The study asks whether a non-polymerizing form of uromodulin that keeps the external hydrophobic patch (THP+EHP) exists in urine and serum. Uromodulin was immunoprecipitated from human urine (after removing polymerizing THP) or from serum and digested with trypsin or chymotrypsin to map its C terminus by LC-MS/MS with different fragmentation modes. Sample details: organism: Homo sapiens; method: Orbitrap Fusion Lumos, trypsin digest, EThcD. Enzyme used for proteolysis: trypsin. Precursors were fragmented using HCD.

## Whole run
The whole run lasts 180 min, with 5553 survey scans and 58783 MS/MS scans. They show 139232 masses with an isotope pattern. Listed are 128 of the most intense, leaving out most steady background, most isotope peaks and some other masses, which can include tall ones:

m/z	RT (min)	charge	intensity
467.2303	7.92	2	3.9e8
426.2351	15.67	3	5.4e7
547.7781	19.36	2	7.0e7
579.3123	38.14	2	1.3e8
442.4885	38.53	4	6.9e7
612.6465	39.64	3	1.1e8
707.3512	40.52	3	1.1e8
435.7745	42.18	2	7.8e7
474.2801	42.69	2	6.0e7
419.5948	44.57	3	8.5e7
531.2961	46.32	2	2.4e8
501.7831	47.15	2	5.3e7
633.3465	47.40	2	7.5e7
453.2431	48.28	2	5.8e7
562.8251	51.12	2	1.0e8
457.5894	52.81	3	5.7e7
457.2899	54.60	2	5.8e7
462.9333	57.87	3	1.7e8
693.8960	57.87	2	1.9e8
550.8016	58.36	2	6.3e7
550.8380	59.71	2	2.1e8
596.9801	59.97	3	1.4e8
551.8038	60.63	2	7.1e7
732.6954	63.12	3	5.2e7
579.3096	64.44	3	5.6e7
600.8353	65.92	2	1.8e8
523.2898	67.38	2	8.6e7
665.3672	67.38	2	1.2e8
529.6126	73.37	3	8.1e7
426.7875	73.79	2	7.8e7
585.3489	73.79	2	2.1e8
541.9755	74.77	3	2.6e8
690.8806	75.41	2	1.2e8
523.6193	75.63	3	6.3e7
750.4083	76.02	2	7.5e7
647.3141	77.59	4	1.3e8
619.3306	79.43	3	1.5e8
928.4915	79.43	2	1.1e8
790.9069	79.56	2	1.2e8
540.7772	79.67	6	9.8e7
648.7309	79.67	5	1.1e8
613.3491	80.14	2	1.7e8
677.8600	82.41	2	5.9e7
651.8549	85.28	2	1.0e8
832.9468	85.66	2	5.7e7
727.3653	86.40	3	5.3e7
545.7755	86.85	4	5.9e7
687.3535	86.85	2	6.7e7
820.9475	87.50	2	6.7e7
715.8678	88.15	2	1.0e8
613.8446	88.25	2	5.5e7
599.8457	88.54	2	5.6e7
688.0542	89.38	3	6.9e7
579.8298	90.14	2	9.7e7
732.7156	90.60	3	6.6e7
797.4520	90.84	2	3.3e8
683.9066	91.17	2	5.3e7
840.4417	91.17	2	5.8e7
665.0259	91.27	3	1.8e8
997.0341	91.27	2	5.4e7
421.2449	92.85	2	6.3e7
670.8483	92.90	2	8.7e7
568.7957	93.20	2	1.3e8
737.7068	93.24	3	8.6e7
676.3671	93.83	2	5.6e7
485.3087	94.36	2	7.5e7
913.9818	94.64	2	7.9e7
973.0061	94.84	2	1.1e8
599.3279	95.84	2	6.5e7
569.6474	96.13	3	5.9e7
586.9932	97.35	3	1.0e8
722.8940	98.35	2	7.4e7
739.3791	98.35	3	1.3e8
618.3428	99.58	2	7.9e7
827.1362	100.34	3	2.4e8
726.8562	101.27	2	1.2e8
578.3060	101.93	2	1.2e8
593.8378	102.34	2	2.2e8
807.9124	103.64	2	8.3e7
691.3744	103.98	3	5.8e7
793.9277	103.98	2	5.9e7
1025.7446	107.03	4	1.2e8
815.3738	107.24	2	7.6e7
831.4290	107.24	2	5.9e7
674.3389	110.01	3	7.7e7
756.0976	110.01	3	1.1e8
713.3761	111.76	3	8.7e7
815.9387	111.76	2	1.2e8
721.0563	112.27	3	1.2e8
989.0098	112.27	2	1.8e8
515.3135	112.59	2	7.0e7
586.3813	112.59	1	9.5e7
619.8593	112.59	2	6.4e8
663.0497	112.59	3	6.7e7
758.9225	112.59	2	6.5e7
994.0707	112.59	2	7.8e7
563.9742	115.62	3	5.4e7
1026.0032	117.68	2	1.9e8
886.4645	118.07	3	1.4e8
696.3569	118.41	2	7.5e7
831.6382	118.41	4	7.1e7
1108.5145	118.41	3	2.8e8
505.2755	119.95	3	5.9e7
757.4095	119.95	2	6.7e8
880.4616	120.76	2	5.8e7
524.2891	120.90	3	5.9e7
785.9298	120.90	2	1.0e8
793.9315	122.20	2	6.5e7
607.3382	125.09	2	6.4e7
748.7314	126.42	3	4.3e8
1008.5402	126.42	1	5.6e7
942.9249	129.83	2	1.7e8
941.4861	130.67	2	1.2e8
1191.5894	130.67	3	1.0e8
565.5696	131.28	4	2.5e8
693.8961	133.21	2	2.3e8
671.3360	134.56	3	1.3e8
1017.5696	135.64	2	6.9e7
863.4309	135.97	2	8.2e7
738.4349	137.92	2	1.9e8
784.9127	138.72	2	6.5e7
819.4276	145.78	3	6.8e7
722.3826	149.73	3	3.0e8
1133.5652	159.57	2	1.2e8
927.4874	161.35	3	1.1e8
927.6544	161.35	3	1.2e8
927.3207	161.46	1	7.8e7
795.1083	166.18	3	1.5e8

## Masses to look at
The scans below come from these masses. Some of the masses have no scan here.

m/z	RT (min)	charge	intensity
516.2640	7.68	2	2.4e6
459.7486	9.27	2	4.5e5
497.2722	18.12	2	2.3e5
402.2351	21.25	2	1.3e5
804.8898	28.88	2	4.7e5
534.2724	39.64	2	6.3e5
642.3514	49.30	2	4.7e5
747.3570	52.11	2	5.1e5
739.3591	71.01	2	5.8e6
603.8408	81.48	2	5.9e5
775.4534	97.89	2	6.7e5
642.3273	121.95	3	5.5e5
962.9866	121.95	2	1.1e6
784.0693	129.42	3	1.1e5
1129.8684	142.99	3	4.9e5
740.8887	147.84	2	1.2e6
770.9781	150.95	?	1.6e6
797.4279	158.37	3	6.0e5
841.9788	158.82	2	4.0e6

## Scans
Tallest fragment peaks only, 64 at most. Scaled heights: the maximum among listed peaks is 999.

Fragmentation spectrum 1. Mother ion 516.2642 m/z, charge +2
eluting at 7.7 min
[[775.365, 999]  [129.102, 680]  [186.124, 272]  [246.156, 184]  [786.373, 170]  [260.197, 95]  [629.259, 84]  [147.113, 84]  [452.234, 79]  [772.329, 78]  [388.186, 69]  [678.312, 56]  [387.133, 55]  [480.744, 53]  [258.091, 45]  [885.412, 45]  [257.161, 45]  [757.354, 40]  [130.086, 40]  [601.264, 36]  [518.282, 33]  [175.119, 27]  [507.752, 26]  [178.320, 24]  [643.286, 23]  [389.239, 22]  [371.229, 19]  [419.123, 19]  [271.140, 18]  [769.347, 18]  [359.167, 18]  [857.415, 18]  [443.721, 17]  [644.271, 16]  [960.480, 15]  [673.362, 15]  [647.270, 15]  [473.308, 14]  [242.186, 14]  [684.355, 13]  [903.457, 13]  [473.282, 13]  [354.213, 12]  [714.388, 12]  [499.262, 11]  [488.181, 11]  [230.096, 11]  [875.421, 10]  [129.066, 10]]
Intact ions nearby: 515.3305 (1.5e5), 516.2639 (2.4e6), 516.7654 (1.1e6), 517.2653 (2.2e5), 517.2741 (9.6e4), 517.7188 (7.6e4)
Peak identities: 175.119 = y1 +R | 246.156 = y2 +A | 673.362 = y6 | 875.421 = y8 +SD | 359.167 = b3 +RSD | 786.373 = b7 | 857.415 = b8 +A | 769.347 = b7-NH3 | 507.752 = prec-NH3++
Assignment: RSDNVVDAR, probability 0.90

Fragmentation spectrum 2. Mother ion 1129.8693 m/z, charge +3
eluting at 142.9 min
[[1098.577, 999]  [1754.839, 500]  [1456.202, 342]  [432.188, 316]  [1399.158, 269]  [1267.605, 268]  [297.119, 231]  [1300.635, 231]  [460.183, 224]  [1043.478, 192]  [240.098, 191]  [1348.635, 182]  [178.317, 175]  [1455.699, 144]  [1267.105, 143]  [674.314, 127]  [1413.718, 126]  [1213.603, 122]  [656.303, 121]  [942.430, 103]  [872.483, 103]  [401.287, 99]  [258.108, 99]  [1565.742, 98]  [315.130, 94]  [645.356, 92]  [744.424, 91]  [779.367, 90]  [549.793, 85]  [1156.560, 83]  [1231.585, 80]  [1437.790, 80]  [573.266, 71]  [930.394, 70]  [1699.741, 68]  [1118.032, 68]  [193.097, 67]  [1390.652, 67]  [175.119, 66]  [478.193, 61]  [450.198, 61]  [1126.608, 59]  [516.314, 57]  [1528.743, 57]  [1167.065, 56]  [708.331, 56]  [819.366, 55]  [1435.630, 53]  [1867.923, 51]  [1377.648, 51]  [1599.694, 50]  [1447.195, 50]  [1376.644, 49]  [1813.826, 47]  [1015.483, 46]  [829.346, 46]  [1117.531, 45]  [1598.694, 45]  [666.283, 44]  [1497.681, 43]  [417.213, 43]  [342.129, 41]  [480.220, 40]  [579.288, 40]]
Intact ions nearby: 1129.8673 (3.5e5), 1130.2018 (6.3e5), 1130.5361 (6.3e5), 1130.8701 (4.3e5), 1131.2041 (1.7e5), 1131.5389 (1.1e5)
Peak identities: 175.119 = y1 +R | 401.287 = y3 +II | 516.314 = y4 +D | 645.356 = y5 +E | 744.424 = y6 +V | 872.483 = y7 +Q | 1098.577 = y9 +PE | 549.793 = y9++ | 1213.603 = y10 +D | 1300.635 = y11 +S | 1413.718 = y12 +I | 1528.743 = y13 +D | 1754.839 = y15 +PE | 1867.923 = y16 +L | 1117.531 = y19++ +NDH | 1167.065 = y20++ +V | 1231.585 = y21++ +E | 1267.105 = y22++ +A | 1348.635 = y23++ +Y | 1399.158 = y24++ +T | 1455.699 = y25++ +L | 1565.742 = y27++ +GY | 258.108 = b2 +EQ | 315.130 = b3 +G | 478.193 = b4 +Y | 1390.652 = y24-NH3++ | 1447.195 = y25-NH3++ | 240.098 = b2-H2O | 297.119 = b3-H2O | 460.183 = b4-H2O | 573.266 = b5-H2O | 674.314 = b6-H2O | 450.198 = a4 | 342.129 = internal PED | 480.220 = internal NDHL | 1118.032 = y19++ M+1 | 1267.605 = y22++ M+1 | 1456.202 = y25++ M+1
Assignment: EQGYLTYAEVNDHLPEDISDPEQVEDIIR, probability 0.99

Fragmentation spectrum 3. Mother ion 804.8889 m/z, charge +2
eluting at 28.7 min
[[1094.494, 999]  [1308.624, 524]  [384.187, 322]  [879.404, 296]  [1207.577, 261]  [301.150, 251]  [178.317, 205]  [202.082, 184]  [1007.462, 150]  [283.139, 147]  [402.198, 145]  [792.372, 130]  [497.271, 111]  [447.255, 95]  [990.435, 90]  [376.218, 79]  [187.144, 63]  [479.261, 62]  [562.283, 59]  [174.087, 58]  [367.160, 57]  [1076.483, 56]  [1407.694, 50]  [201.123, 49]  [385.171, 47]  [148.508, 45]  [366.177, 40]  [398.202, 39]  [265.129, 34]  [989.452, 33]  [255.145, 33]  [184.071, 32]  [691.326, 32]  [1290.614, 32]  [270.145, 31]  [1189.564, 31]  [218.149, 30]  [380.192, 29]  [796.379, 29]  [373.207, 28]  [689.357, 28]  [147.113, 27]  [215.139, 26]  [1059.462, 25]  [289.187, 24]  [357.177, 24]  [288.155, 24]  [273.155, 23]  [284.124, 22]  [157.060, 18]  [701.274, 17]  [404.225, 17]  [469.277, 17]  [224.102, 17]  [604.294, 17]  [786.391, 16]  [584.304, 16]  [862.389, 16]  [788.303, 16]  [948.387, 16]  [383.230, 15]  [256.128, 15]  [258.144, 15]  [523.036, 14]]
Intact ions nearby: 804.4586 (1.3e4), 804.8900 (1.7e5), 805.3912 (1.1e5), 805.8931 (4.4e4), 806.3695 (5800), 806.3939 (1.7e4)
Peak identities: 147.113 = y1 +K | 218.149 = y2 +A | 289.187 = y3 +A | 376.218 = y4 +S | 447.255 = y5 +A | 562.283 = y6 +D | 691.326 = y7 +E | 792.372 = y8 +T | 879.404 = y9 +S | 1007.462 = y10 +Q | 1094.494 = y11 +S | 1207.577 = y12 +I | 604.294 = y12++ | 1308.624 = y13 +T | 1407.694 = y14 +V | 202.082 = b2 +NS | 301.150 = b3 +V | 402.198 = b4 +T | 201.123 = y2-NH3 | 989.452 = y10-H2O | 990.435 = y10-NH3 | 1076.483 = y11-H2O | 1189.564 = y12-H2O | 1290.614 = y13-H2O | 184.071 = b2-H2O | 283.139 = b3-H2O | 284.124 = b3-NH3 | 384.187 = b4-H2O | 385.171 = b4-NH3 | 497.271 = b5-H2O | 584.304 = b6-H2O | 174.087 = a2 | 273.155 = a3 | 796.379 = prec-NH3++ | 187.144 = internal TI-CO | 215.139 = internal TI | 270.145 = internal SVT-H2O | 288.155 = internal SVT
Assignment: NSVTISQSTEDASAAK, probability 0.99

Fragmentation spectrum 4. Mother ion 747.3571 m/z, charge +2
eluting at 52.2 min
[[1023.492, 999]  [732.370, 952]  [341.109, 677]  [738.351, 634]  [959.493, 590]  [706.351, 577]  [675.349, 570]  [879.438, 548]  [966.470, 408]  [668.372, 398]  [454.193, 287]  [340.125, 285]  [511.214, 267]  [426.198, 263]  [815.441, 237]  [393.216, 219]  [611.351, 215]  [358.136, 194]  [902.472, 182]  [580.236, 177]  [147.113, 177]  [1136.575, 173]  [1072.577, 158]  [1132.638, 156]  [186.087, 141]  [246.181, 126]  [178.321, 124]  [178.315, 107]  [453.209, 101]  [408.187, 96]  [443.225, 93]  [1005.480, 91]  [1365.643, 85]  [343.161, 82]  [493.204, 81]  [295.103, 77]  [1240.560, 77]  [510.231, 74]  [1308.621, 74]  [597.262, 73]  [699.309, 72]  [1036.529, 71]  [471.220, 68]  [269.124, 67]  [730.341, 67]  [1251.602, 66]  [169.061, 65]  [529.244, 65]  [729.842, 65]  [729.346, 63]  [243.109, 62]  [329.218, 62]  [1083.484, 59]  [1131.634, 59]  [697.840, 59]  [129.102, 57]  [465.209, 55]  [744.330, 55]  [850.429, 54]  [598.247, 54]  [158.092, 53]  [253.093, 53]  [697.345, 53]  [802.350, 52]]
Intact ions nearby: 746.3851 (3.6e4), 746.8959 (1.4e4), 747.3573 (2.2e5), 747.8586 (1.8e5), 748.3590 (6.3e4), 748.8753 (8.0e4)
Peak identities: 147.113 = y1 +K | 246.181 = y2 +V | 393.216 = y3 +M(ox) | 675.349 = y6 +PGQ | 732.370 = y7 +G | 879.438 = y8 +F | 966.470 = y9 +S | 1023.492 = y10 +G | 1136.575 = y11 +L | 1251.602 = y12 +D | 1308.621 = y13 +G | 1365.643 = y14 +G | 186.087 = b2 +QG | 243.109 = b3 +G | 358.136 = b4 +D | 471.220 = b5 +L | 129.102 = y1-H2O | 329.218 = y3-CH4SO | 611.351 = y6-CH4SO | 668.372 = y7-CH4SO | 815.441 = y8-CH4SO | 902.472 = y9-CH4SO | 959.493 = y10-CH4SO | 1005.480 = y10-H2O | 1072.577 = y11-CH4SO | 169.061 = b2-NH3 | 340.125 = b4-H2O | 341.109 = b4-NH3 | 453.209 = b5-H2O | 454.193 = b5-NH3 | 510.231 = b6-H2O | 511.214 = b6-NH3 | 597.262 = b7-H2O | 598.247 = b7-NH3 | 744.330 = b8-H2O | 1083.484 = b12-H2O | 158.092 = a2 | 443.225 = a5 | 738.351 = prec-H2O++ | 343.161 = internal GGDL | 529.244 = internal PGQM(ox)V
Assignment: QGGDLGSFGPGQM(ox)VK, probability 0.99

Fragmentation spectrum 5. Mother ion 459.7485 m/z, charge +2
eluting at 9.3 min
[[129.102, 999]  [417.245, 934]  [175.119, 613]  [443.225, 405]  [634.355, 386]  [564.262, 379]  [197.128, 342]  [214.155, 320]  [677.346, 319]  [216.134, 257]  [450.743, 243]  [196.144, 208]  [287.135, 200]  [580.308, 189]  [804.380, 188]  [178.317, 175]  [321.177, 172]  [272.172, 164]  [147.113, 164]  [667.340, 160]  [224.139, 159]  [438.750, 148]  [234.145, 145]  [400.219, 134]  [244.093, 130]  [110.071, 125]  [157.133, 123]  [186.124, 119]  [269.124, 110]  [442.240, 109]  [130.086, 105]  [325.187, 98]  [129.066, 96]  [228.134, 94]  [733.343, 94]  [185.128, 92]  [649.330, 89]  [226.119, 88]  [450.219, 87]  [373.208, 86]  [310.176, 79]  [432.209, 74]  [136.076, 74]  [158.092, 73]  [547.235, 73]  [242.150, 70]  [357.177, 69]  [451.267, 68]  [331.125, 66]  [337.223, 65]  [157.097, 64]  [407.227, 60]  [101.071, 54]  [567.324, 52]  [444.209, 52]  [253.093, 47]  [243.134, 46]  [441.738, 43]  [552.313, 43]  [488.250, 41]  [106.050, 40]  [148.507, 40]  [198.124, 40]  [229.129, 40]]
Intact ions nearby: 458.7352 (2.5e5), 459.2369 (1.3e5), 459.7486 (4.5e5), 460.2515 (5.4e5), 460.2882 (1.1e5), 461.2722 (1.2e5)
Peak identities: 106.050 = y1 +S | 234.145 = y2 +K | 321.177 = y3 +S | 450.219 = y4 +E | 564.262 = y5 +N | 677.346 = y6 +I | 242.150 = b2 +QI | 407.227 = b7++ | 216.134 = y2-H2O | 432.209 = y4-H2O | 547.235 = y5-NH3 | 224.139 = b2-H2O | 337.223 = b3-H2O | 451.267 = b4-H2O | 580.308 = b5-H2O | 667.340 = b6-H2O | 101.071 = a1 | 214.155 = a2 | 450.743 = prec-H2O++ | 331.125 = internal NES | 357.177 = internal INE | 444.209 = internal INES
Assignment: QIINESKS, probability 0.99

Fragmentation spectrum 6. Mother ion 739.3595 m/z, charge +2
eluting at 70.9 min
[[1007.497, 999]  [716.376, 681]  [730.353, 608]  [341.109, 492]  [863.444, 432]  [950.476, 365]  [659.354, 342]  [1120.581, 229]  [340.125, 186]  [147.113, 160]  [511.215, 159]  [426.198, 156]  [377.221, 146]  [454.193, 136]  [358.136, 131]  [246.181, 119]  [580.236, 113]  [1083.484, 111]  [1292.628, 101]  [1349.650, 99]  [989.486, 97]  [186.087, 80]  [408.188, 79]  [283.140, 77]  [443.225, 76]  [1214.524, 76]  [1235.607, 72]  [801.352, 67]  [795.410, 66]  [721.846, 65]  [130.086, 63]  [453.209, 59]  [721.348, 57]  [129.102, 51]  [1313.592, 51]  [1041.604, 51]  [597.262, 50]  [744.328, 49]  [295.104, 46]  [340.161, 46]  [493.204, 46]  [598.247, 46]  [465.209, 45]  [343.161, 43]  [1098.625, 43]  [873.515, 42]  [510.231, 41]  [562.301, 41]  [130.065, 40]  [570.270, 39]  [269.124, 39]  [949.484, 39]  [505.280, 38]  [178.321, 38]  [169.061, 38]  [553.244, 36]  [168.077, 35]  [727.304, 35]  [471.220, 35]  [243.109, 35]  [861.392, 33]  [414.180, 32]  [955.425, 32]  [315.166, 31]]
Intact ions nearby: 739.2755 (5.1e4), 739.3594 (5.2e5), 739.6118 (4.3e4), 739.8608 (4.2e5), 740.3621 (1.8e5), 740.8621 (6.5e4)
Against scan 4, this peptide measures about 16.00 Da lighter. Recurring here: scan 4's b2, b3, b4, b5, y1 and y2. Moved by the same mass: that scan's y3 to 377.221, y6 to 659.354, y7 to 716.376, y8 to 863.444, y9 to 950.476.
Peak identities: 147.113 = y1 +K | 246.181 = y2 +V | 377.221 = y3 +M | 505.280 = y4 +Q | 562.301 = y5 +G | 659.354 = y6 +P | 716.376 = y7 +G | 863.444 = y8 +F | 950.476 = y9 +S | 1007.497 = y10 +G | 1120.581 = y11 +L | 1235.607 = y12 +D | 1292.628 = y13 +G | 1349.650 = y14 +G | 186.087 = b2 +QG | 243.109 = b3 +G | 358.136 = b4 +D | 471.220 = b5 +L | 129.102 = y1-H2O | 130.086 = y1-NH3 | 989.486 = y10-H2O | 168.077 = b2-H2O | 169.061 = b2-NH3 | 340.125 = b4-H2O | 341.109 = b4-NH3 | 453.209 = b5-H2O | 454.193 = b5-NH3 | 510.231 = b6-H2O | 511.215 = b6-NH3 | 597.262 = b7-H2O | 598.247 = b7-NH3 | 744.328 = b8-H2O | 801.352 = b9-H2O | 955.425 = b11-H2O | 1083.484 = b12-H2O | 1214.524 = b13-H2O | 1313.592 = b14-H2O | 443.225 = a5 | 730.353 = prec-H2O++ | 283.140 = internal PGQ | 340.161 = internal GPGQ | 343.161 = internal GGDL | 414.180 = internal PGQM
Assignment: QGGDLGSFGPGQMVK, probability 0.99

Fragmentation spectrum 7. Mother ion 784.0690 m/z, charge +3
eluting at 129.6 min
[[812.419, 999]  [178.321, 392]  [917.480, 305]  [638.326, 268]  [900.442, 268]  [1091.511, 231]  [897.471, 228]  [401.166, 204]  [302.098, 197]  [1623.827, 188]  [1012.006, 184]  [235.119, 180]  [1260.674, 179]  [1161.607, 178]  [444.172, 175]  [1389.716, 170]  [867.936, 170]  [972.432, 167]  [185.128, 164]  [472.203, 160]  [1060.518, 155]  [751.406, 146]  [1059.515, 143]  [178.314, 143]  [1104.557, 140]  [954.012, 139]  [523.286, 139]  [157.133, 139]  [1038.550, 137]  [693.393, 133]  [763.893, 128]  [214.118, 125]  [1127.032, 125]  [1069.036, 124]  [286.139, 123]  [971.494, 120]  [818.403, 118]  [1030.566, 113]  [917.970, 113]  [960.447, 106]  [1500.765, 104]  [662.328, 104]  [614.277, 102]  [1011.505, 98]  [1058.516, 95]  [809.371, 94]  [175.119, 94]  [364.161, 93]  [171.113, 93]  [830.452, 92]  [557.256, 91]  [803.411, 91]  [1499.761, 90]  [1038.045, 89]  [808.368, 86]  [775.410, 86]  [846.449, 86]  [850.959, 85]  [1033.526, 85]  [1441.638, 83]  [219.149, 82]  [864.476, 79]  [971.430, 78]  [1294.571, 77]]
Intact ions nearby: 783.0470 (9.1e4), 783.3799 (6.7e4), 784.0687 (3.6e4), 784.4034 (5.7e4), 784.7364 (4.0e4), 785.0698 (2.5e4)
Peak identities: 523.286 = y5 | 693.393 = y7 +AV | 830.452 = y8 +H | 917.480 = y9 +S | 1030.566 = y10 +L | 1161.607 = y11 +M | 1260.674 = y12 +V | 1389.716 = y13 +E | 763.893 = y14++ +H | 1623.827 = y15 +P | 812.419 = y15++ | 897.471 = y17++ +GI | 954.012 = y18++ +L | 1069.036 = y20++ +DD | 1104.557 = y21++ +A | 214.118 = b2 +(carb)-VA | 444.172 = b4 +DD | 557.256 = b5 +L | 614.277 = b6 +G | 803.411 = y15-H2O++ | 1060.518 = y20-NH3++ | 171.113 = internal LG | 235.119 = internal PH | 286.139 = internal DLG | 302.098 = internal ADD | 364.161 = internal PHE | 401.166 = internal DDLG
Assignment: (carb)-VADDLGIPHEVMLSHAVFTGAK, probability 0.80

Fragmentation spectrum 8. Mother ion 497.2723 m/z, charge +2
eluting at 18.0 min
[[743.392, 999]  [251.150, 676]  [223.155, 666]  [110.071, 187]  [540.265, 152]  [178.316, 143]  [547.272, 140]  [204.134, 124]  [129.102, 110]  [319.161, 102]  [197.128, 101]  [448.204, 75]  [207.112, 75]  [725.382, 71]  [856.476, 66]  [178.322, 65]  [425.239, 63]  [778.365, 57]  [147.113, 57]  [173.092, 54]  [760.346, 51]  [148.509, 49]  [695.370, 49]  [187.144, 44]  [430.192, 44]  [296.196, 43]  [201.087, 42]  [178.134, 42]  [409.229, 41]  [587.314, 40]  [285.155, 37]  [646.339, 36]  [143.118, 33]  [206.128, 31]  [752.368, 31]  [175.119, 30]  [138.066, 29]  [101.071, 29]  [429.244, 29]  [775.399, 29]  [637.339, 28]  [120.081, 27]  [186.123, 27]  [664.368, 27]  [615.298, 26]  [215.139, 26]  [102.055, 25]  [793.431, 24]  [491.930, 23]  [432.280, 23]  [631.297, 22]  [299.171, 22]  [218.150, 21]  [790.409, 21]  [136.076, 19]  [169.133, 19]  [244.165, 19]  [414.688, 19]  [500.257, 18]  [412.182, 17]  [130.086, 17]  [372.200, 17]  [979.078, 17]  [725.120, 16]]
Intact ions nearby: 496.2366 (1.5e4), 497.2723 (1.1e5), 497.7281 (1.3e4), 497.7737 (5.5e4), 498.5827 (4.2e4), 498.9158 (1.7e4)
Peak identities: 147.113 = y1 +K | 204.134 = y2 +G | 319.161 = y3 +D | 448.204 = y4 +E | 547.272 = y5 +V | 646.339 = y6 +V | 743.392 = y7 +P | 372.200 = y7++ | 856.476 = y8 +L | 251.150 = b2 +HL | 790.409 = b7 | 129.102 = y1-H2O | 130.086 = y1-NH3 | 186.123 = y2-H2O | 430.192 = y4-H2O | 725.382 = y7-H2O | 223.155 = a2 | 169.133 = internal PV-CO | 197.128 = internal PV | 296.196 = internal PVV | 425.239 = internal PVVE | 540.265 = internal PVVED | 102.055 = imm(E) | 110.071 = imm(H)
Assignment: HLPVVEDGK, probability 0.99

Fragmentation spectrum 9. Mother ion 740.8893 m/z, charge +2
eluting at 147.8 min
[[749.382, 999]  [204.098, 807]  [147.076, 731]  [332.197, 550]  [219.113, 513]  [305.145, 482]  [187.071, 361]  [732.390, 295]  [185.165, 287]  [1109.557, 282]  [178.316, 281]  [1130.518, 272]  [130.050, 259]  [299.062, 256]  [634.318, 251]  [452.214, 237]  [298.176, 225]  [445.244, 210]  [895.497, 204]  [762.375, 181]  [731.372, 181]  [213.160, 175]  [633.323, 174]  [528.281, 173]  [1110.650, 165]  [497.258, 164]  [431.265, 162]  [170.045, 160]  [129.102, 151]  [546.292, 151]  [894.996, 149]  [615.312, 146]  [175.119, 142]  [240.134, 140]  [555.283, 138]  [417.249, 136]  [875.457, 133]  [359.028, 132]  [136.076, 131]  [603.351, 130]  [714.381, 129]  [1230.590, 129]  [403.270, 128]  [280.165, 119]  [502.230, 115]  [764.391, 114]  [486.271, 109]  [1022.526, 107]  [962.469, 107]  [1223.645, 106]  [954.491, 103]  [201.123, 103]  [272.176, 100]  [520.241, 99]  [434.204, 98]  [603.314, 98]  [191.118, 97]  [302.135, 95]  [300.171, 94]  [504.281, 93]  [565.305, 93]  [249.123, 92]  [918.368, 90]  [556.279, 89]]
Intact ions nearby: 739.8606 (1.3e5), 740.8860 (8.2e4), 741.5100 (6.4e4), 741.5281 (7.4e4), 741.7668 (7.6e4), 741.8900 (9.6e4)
Peak identities: 147.076 = y1 +Q | 204.098 = y2 +G | 305.145 = y3 +T | 452.214 = y4 +F | 749.382 = y7 +PSL | 219.113 = b2 +FA | 332.197 = b3 +L | 431.265 = b4 +V | 603.351 = b6 +TA | 732.390 = b7 +E | 130.050 = y1-NH3 | 187.071 = y2-NH3 | 434.204 = y4-H2O | 634.318 = y6-H2O | 731.372 = y7-H2O | 714.381 = b7-H2O | 191.118 = a2 | 403.270 = a4 | 185.165 = internal LV-CO | 201.123 = internal VT | 213.160 = internal LV | 249.123 = internal FT | 280.165 = internal PSL-H2O | 298.176 = internal PSL | 302.135 = internal TAE | 445.244 = internal PSLF | 546.292 = internal PSLFT | 603.314 = internal PSLFTG
Assignment: FALVTAEPSLFTGQ, probability 0.99

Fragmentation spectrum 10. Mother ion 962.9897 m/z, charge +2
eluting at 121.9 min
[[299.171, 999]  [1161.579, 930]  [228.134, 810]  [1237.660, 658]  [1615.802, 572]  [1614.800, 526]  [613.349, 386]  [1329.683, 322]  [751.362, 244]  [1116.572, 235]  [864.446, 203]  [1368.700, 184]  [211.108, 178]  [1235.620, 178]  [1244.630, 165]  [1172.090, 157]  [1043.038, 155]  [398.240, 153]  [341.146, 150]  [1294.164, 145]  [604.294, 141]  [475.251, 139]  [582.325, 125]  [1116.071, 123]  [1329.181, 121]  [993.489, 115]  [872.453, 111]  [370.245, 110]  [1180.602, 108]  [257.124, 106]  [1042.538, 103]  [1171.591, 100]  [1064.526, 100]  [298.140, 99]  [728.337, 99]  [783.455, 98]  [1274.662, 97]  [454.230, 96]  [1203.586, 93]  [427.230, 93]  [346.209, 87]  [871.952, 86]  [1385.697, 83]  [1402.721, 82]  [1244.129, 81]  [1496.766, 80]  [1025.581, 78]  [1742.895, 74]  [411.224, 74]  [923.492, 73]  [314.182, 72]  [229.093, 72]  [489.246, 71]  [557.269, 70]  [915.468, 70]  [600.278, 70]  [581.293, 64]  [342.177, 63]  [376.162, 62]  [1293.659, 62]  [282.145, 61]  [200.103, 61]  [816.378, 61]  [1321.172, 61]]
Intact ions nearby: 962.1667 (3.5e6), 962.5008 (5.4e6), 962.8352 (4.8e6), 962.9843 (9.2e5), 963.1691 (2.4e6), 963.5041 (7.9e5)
Peak identities: 613.349 = y5 | 783.455 = y7 +GL | 1025.581 = y9 +LE | 1237.660 = y11 +PD | 1368.700 = y12 +M | 1496.766 = y13 +Q | 557.269 = b5
Assignment: VSNQQMPDLEGLPPMLR, probability 0.90
Likely interfering peptide: VQAVQQFGGNIKPDQLPAELFEEQAK, 3+, precursor 962.17. Ions: 228.134 = b2 | 299.171 = b3 | 346.209 = y3 | 398.240 = b4 | 475.251 = y4 | 604.294 = y5 | 751.362 = y6 | 864.446 = y7 | 915.468 = b9 | 993.489 = y8 | 1064.526 = y9 | 1161.579 = y10 | 1274.662 = y11 | 1402.721 = y12 | 1614.800 = y14 | 1742.895 = y15

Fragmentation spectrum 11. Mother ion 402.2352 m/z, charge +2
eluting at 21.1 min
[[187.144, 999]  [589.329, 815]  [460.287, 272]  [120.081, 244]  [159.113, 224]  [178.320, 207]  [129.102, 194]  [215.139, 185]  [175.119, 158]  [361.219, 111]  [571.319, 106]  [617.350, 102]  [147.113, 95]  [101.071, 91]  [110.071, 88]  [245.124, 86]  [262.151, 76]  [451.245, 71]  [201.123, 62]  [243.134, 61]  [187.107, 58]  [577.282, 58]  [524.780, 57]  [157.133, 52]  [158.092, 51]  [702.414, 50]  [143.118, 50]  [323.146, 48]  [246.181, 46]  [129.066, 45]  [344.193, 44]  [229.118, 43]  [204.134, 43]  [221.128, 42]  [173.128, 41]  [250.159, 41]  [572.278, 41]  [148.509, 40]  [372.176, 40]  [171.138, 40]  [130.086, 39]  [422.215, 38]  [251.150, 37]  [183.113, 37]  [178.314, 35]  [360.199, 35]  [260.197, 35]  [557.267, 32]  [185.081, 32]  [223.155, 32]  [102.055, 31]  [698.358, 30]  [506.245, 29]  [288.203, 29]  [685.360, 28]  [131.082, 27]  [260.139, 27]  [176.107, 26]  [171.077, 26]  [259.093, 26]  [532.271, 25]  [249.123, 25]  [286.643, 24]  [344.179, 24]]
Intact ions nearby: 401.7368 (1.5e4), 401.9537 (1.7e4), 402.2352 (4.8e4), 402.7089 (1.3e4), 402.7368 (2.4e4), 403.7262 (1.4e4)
Peak identities: 175.119 = y1 +R | 262.151 = y2 +S | 361.219 = y3 +V | 460.287 = y4 +V | 589.329 = y5 +E | 702.414 = y6 +L | 215.139 = b2 +TL | 344.179 = b3 +E | 158.092 = y1-NH3 | 245.124 = y2-NH3 | 344.193 = y3-NH3 | 571.319 = y5-H2O | 187.144 = a2 | 159.113 = internal VS-CO | 187.107 = internal VS | 201.123 = internal EV-CO | 229.118 = internal EV | 243.134 = internal LE | 102.055 = imm(E)
Assignment: TLEVVSR, probability 0.99

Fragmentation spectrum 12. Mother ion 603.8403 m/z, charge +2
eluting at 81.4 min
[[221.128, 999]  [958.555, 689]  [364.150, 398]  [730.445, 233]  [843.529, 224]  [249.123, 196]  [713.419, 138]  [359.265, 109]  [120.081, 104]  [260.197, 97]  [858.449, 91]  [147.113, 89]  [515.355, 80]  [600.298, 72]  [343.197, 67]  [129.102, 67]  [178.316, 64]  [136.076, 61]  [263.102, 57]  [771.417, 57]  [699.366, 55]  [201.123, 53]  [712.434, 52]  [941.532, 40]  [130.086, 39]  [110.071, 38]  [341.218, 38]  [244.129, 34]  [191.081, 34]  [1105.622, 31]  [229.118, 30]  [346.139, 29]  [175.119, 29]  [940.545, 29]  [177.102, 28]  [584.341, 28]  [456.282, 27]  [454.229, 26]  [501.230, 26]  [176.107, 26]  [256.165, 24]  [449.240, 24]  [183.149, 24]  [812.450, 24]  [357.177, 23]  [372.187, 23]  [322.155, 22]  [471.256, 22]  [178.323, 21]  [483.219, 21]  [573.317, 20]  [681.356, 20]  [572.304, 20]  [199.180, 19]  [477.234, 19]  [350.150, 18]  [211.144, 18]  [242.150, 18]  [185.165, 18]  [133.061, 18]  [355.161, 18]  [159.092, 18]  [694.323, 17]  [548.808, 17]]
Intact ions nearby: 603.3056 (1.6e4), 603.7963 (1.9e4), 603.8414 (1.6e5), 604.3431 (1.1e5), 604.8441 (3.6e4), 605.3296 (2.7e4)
Peak identities: 147.113 = y1 +K | 260.197 = y2 +I | 359.265 = y3 +V | 515.355 = y5 +GV | 730.445 = y7 +QS | 843.529 = y8 +L | 958.555 = y9 +D | 1105.622 = y10 +F | 249.123 = b2 +TF | 364.150 = b3 +D | 477.234 = b4 +L | 129.102 = y1-H2O | 130.086 = y1-NH3 | 712.434 = y7-H2O | 713.419 = y7-NH3 | 940.545 = y9-H2O | 941.532 = y9-NH3 | 346.139 = b3-H2O | 221.128 = a2 | 449.240 = a4 | 201.123 = internal DL-CO | 229.118 = internal DL | 242.150 = internal LQ | 244.129 = internal SGV | 256.165 = internal GVV | 263.102 = internal FD | 343.197 = internal SGVV | 357.177 = internal DLQ | 372.187 = internal QSGV | 120.081 = imm(F)
Assignment: TFDLQSGVVIK, probability 0.99

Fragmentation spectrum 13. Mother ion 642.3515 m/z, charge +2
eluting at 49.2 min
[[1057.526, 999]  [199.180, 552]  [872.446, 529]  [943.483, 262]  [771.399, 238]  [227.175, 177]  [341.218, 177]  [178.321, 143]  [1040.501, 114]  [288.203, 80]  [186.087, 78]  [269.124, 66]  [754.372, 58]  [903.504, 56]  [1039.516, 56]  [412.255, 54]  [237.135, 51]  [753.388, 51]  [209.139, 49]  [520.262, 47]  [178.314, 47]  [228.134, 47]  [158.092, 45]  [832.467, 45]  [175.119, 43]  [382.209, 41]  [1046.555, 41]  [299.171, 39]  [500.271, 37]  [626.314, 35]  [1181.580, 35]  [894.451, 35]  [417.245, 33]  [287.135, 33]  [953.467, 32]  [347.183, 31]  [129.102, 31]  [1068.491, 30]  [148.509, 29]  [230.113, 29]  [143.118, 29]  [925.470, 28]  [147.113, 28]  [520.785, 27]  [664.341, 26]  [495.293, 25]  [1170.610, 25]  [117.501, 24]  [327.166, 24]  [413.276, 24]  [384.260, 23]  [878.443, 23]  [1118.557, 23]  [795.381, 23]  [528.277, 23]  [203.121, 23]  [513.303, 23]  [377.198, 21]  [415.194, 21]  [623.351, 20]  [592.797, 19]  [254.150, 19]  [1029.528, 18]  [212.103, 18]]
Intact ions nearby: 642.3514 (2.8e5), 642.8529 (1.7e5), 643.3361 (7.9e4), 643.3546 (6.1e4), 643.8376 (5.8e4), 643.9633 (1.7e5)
Peak identities: 175.119 = y1 +R | 288.203 = y2 +L | 417.245 = y3 +E | 771.399 = y6 +QPE | 872.446 = y7 +T | 943.483 = y8 +A | 1057.526 = y9 +N | 1170.610 = y10 +I | 227.175 = b2 +LI | 341.218 = b3 +N | 412.255 = b4 +A | 513.303 = b5 +T | 158.092 = y1-NH3 | 528.277 = y4-H2O | 626.314 = y5-NH3 | 753.388 = y6-H2O | 754.372 = y6-NH3 | 377.198 = y6-H2O++ | 925.470 = y8-H2O | 1039.516 = y9-H2O | 1040.501 = y9-NH3 | 520.262 = y9-H2O++ | 495.293 = b5-H2O | 623.351 = b6-H2O | 199.180 = a2 | 384.260 = a4 | 186.087 = internal NA | 212.103 = internal TQ-H2O | 228.134 = internal IN | 230.113 = internal TQ | 269.124 = internal NAT-H2O | 287.135 = internal NAT | 299.171 = internal INA | 327.166 = internal TQP | 415.194 = internal NATQ
Assignment: LINATQPEELR, probability 0.99

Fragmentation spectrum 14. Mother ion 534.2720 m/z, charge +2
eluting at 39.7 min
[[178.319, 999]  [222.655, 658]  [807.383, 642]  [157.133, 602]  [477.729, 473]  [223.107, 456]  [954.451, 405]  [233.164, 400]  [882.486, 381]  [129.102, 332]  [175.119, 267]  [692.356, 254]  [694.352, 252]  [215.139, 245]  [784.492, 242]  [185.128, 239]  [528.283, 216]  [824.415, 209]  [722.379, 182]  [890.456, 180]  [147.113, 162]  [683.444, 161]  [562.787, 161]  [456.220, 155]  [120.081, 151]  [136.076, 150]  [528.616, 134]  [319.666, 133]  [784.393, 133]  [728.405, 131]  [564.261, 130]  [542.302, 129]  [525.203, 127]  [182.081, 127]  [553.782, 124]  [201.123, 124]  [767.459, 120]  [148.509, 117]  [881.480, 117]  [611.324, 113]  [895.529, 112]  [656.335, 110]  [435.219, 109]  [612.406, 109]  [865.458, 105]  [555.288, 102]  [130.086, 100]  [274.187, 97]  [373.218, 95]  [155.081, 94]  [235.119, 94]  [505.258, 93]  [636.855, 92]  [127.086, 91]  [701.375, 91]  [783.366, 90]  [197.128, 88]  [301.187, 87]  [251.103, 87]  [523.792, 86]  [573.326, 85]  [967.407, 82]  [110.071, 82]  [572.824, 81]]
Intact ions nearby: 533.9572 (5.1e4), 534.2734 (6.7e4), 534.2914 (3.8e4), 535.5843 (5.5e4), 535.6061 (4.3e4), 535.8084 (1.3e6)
Peak identities: 147.113 = y1 +K | 435.219 = y4 +SSN | 564.261 = y5 +E | 692.356 = y6 +K | 954.451 = y8 +FD | 477.729 = y8++ | 807.383 = b7 | 129.102 = y1-H2O | 130.086 = y1-NH3 | 233.164 = a2 | 120.081 = imm(F)
Assignment: IFDKESSNK, probability 0.99

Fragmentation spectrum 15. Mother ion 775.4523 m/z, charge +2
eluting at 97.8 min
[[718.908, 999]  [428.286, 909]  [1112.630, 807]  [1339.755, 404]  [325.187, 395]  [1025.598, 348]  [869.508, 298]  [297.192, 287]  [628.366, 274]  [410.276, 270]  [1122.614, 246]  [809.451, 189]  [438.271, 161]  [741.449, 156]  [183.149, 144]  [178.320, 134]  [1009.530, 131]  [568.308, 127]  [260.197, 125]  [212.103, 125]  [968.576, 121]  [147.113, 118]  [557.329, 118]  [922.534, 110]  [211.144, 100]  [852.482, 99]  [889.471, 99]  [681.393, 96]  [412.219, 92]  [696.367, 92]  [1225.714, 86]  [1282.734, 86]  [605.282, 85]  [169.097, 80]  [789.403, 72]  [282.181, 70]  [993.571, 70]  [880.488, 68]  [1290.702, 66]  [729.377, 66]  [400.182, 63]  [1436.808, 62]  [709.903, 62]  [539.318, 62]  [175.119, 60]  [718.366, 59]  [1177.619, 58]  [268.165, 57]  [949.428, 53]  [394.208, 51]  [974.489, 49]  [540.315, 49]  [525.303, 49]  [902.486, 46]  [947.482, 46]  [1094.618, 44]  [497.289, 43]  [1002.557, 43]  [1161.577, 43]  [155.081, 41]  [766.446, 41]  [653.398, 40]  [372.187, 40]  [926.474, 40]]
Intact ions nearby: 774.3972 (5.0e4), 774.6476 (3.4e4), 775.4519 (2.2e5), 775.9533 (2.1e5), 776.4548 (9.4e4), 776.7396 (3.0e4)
Peak identities: 147.113 = y1 +K | 260.197 = y2 +L | 428.286 = y4 +PA | 557.329 = y5 +E | 628.366 = y6 +A | 741.449 = y7 +I | 869.508 = y8 +Q | 968.576 = y9 +V | 1025.598 = y10 +G | 1112.630 = y11 +S | 1225.714 = y12 +I | 1282.734 = y13 +G | 1339.755 = y14 +G | 1436.808 = y15 +P | 718.908 = y15++ | 211.144 = b2 +LP | 268.165 = b3 +G | 325.187 = b4 +G | 438.271 = b5 +I | 525.303 = b6 +S | 681.393 = b8 +GV | 809.451 = b9 +Q | 922.534 = b10 +I | 993.571 = b11 +A | 1122.614 = b12 +E | 1290.702 = b14 +PA | 410.276 = y4-H2O | 539.318 = y5-H2O | 852.482 = y8-NH3 | 1094.618 = y11-H2O | 709.903 = y15-H2O++ | 183.149 = a2 | 297.192 = a4 | 653.398 = a8 | 766.446 = prec-H2O++ | 155.081 = internal PG | 169.097 = internal PA | 212.103 = internal PGG | 282.181 = internal PAL | 372.187 = internal SGVQ | 412.219 = internal PGGIS
Assignment: LPGGISGVQIAEPALK, probability 0.50; else LPGGISGVQIAEPAIK, probability 0.50

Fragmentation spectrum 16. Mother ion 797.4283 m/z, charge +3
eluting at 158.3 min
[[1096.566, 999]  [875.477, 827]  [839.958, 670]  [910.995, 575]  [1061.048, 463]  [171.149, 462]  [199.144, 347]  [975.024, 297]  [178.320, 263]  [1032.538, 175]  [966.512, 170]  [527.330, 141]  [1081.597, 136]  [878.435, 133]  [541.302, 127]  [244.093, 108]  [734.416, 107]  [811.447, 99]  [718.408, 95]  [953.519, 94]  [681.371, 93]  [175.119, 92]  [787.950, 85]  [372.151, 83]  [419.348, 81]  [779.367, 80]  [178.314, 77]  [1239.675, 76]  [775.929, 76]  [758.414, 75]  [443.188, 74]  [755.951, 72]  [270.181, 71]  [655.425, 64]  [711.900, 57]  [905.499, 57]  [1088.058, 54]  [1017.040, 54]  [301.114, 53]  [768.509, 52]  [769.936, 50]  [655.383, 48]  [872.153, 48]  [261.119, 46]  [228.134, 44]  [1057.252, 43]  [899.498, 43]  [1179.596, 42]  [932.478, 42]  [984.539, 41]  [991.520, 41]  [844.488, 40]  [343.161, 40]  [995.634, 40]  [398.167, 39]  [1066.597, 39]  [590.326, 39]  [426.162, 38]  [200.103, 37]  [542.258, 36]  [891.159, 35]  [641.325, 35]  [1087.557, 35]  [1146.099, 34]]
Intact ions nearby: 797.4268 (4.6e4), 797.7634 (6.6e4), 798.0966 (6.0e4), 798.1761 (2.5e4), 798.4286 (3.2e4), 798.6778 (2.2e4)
Peak identities: 175.119 = y1 +R | 681.371 = y5 | 1081.597 = y8 +MLR | 541.302 = y8++ | 711.900 = y11++ +LLD | 775.929 = y12++ +Q | 811.447 = y13++ +A | 839.958 = y14++ +G | 875.477 = y15++ +A | 910.995 = y16++ +A | 975.024 = y17++ +Q | 1032.538 = y18++ +D | 1061.048 = y19++ +G | 1096.566 = y20++ +A | 1146.099 = y21++ +V | 199.144 = b2 +VV | 270.181 = b3 +A | 641.325 = b7 | 1179.596 = y9-NH3 | 966.512 = y17-NH3++ | 1087.557 = y20-H2O++ | 1088.058 = y20-NH3++ | 171.149 = a2 | 200.103 = internal QA | 228.134 = internal VAG | 244.093 = internal DQ | 301.114 = internal GDQ | 343.161 = internal VAGD | 372.151 = internal AGDQ
Assignment: VVAGDQAAGAQLLDMLRPFVYR, probability 0.99

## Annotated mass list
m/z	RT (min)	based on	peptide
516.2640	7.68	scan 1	RSDNVVDAR
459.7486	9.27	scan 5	QIINESKS
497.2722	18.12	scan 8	HLPVVEDGK
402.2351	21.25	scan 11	TLEVVSR
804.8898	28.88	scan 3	NSVTISQSTEDASAAK
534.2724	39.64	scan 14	IFDKESSNK
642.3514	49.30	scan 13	LINATQPEELR
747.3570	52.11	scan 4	QGGDLGSFGPGQM(ox)VK
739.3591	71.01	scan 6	QGGDLGSFGPGQMVK
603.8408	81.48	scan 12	TFDLQSGVVIK
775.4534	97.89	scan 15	LPGGISGVQIAEPALK (I or L uncertain)
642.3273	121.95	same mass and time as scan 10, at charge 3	VSNQQMPDLEGLPPMLR
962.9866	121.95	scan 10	VSNQQMPDLEGLPPMLR
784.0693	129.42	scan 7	(carb)-VADDLGIPHEVMLSHAVFTGAK (uncertain)
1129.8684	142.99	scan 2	EQGYLTYAEVNDHLPEDISDPEQVEDIIR
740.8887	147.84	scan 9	FALVTAEPSLFTGQ
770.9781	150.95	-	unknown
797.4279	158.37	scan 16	VVAGDQAAGAQLLDMLRPFVYR
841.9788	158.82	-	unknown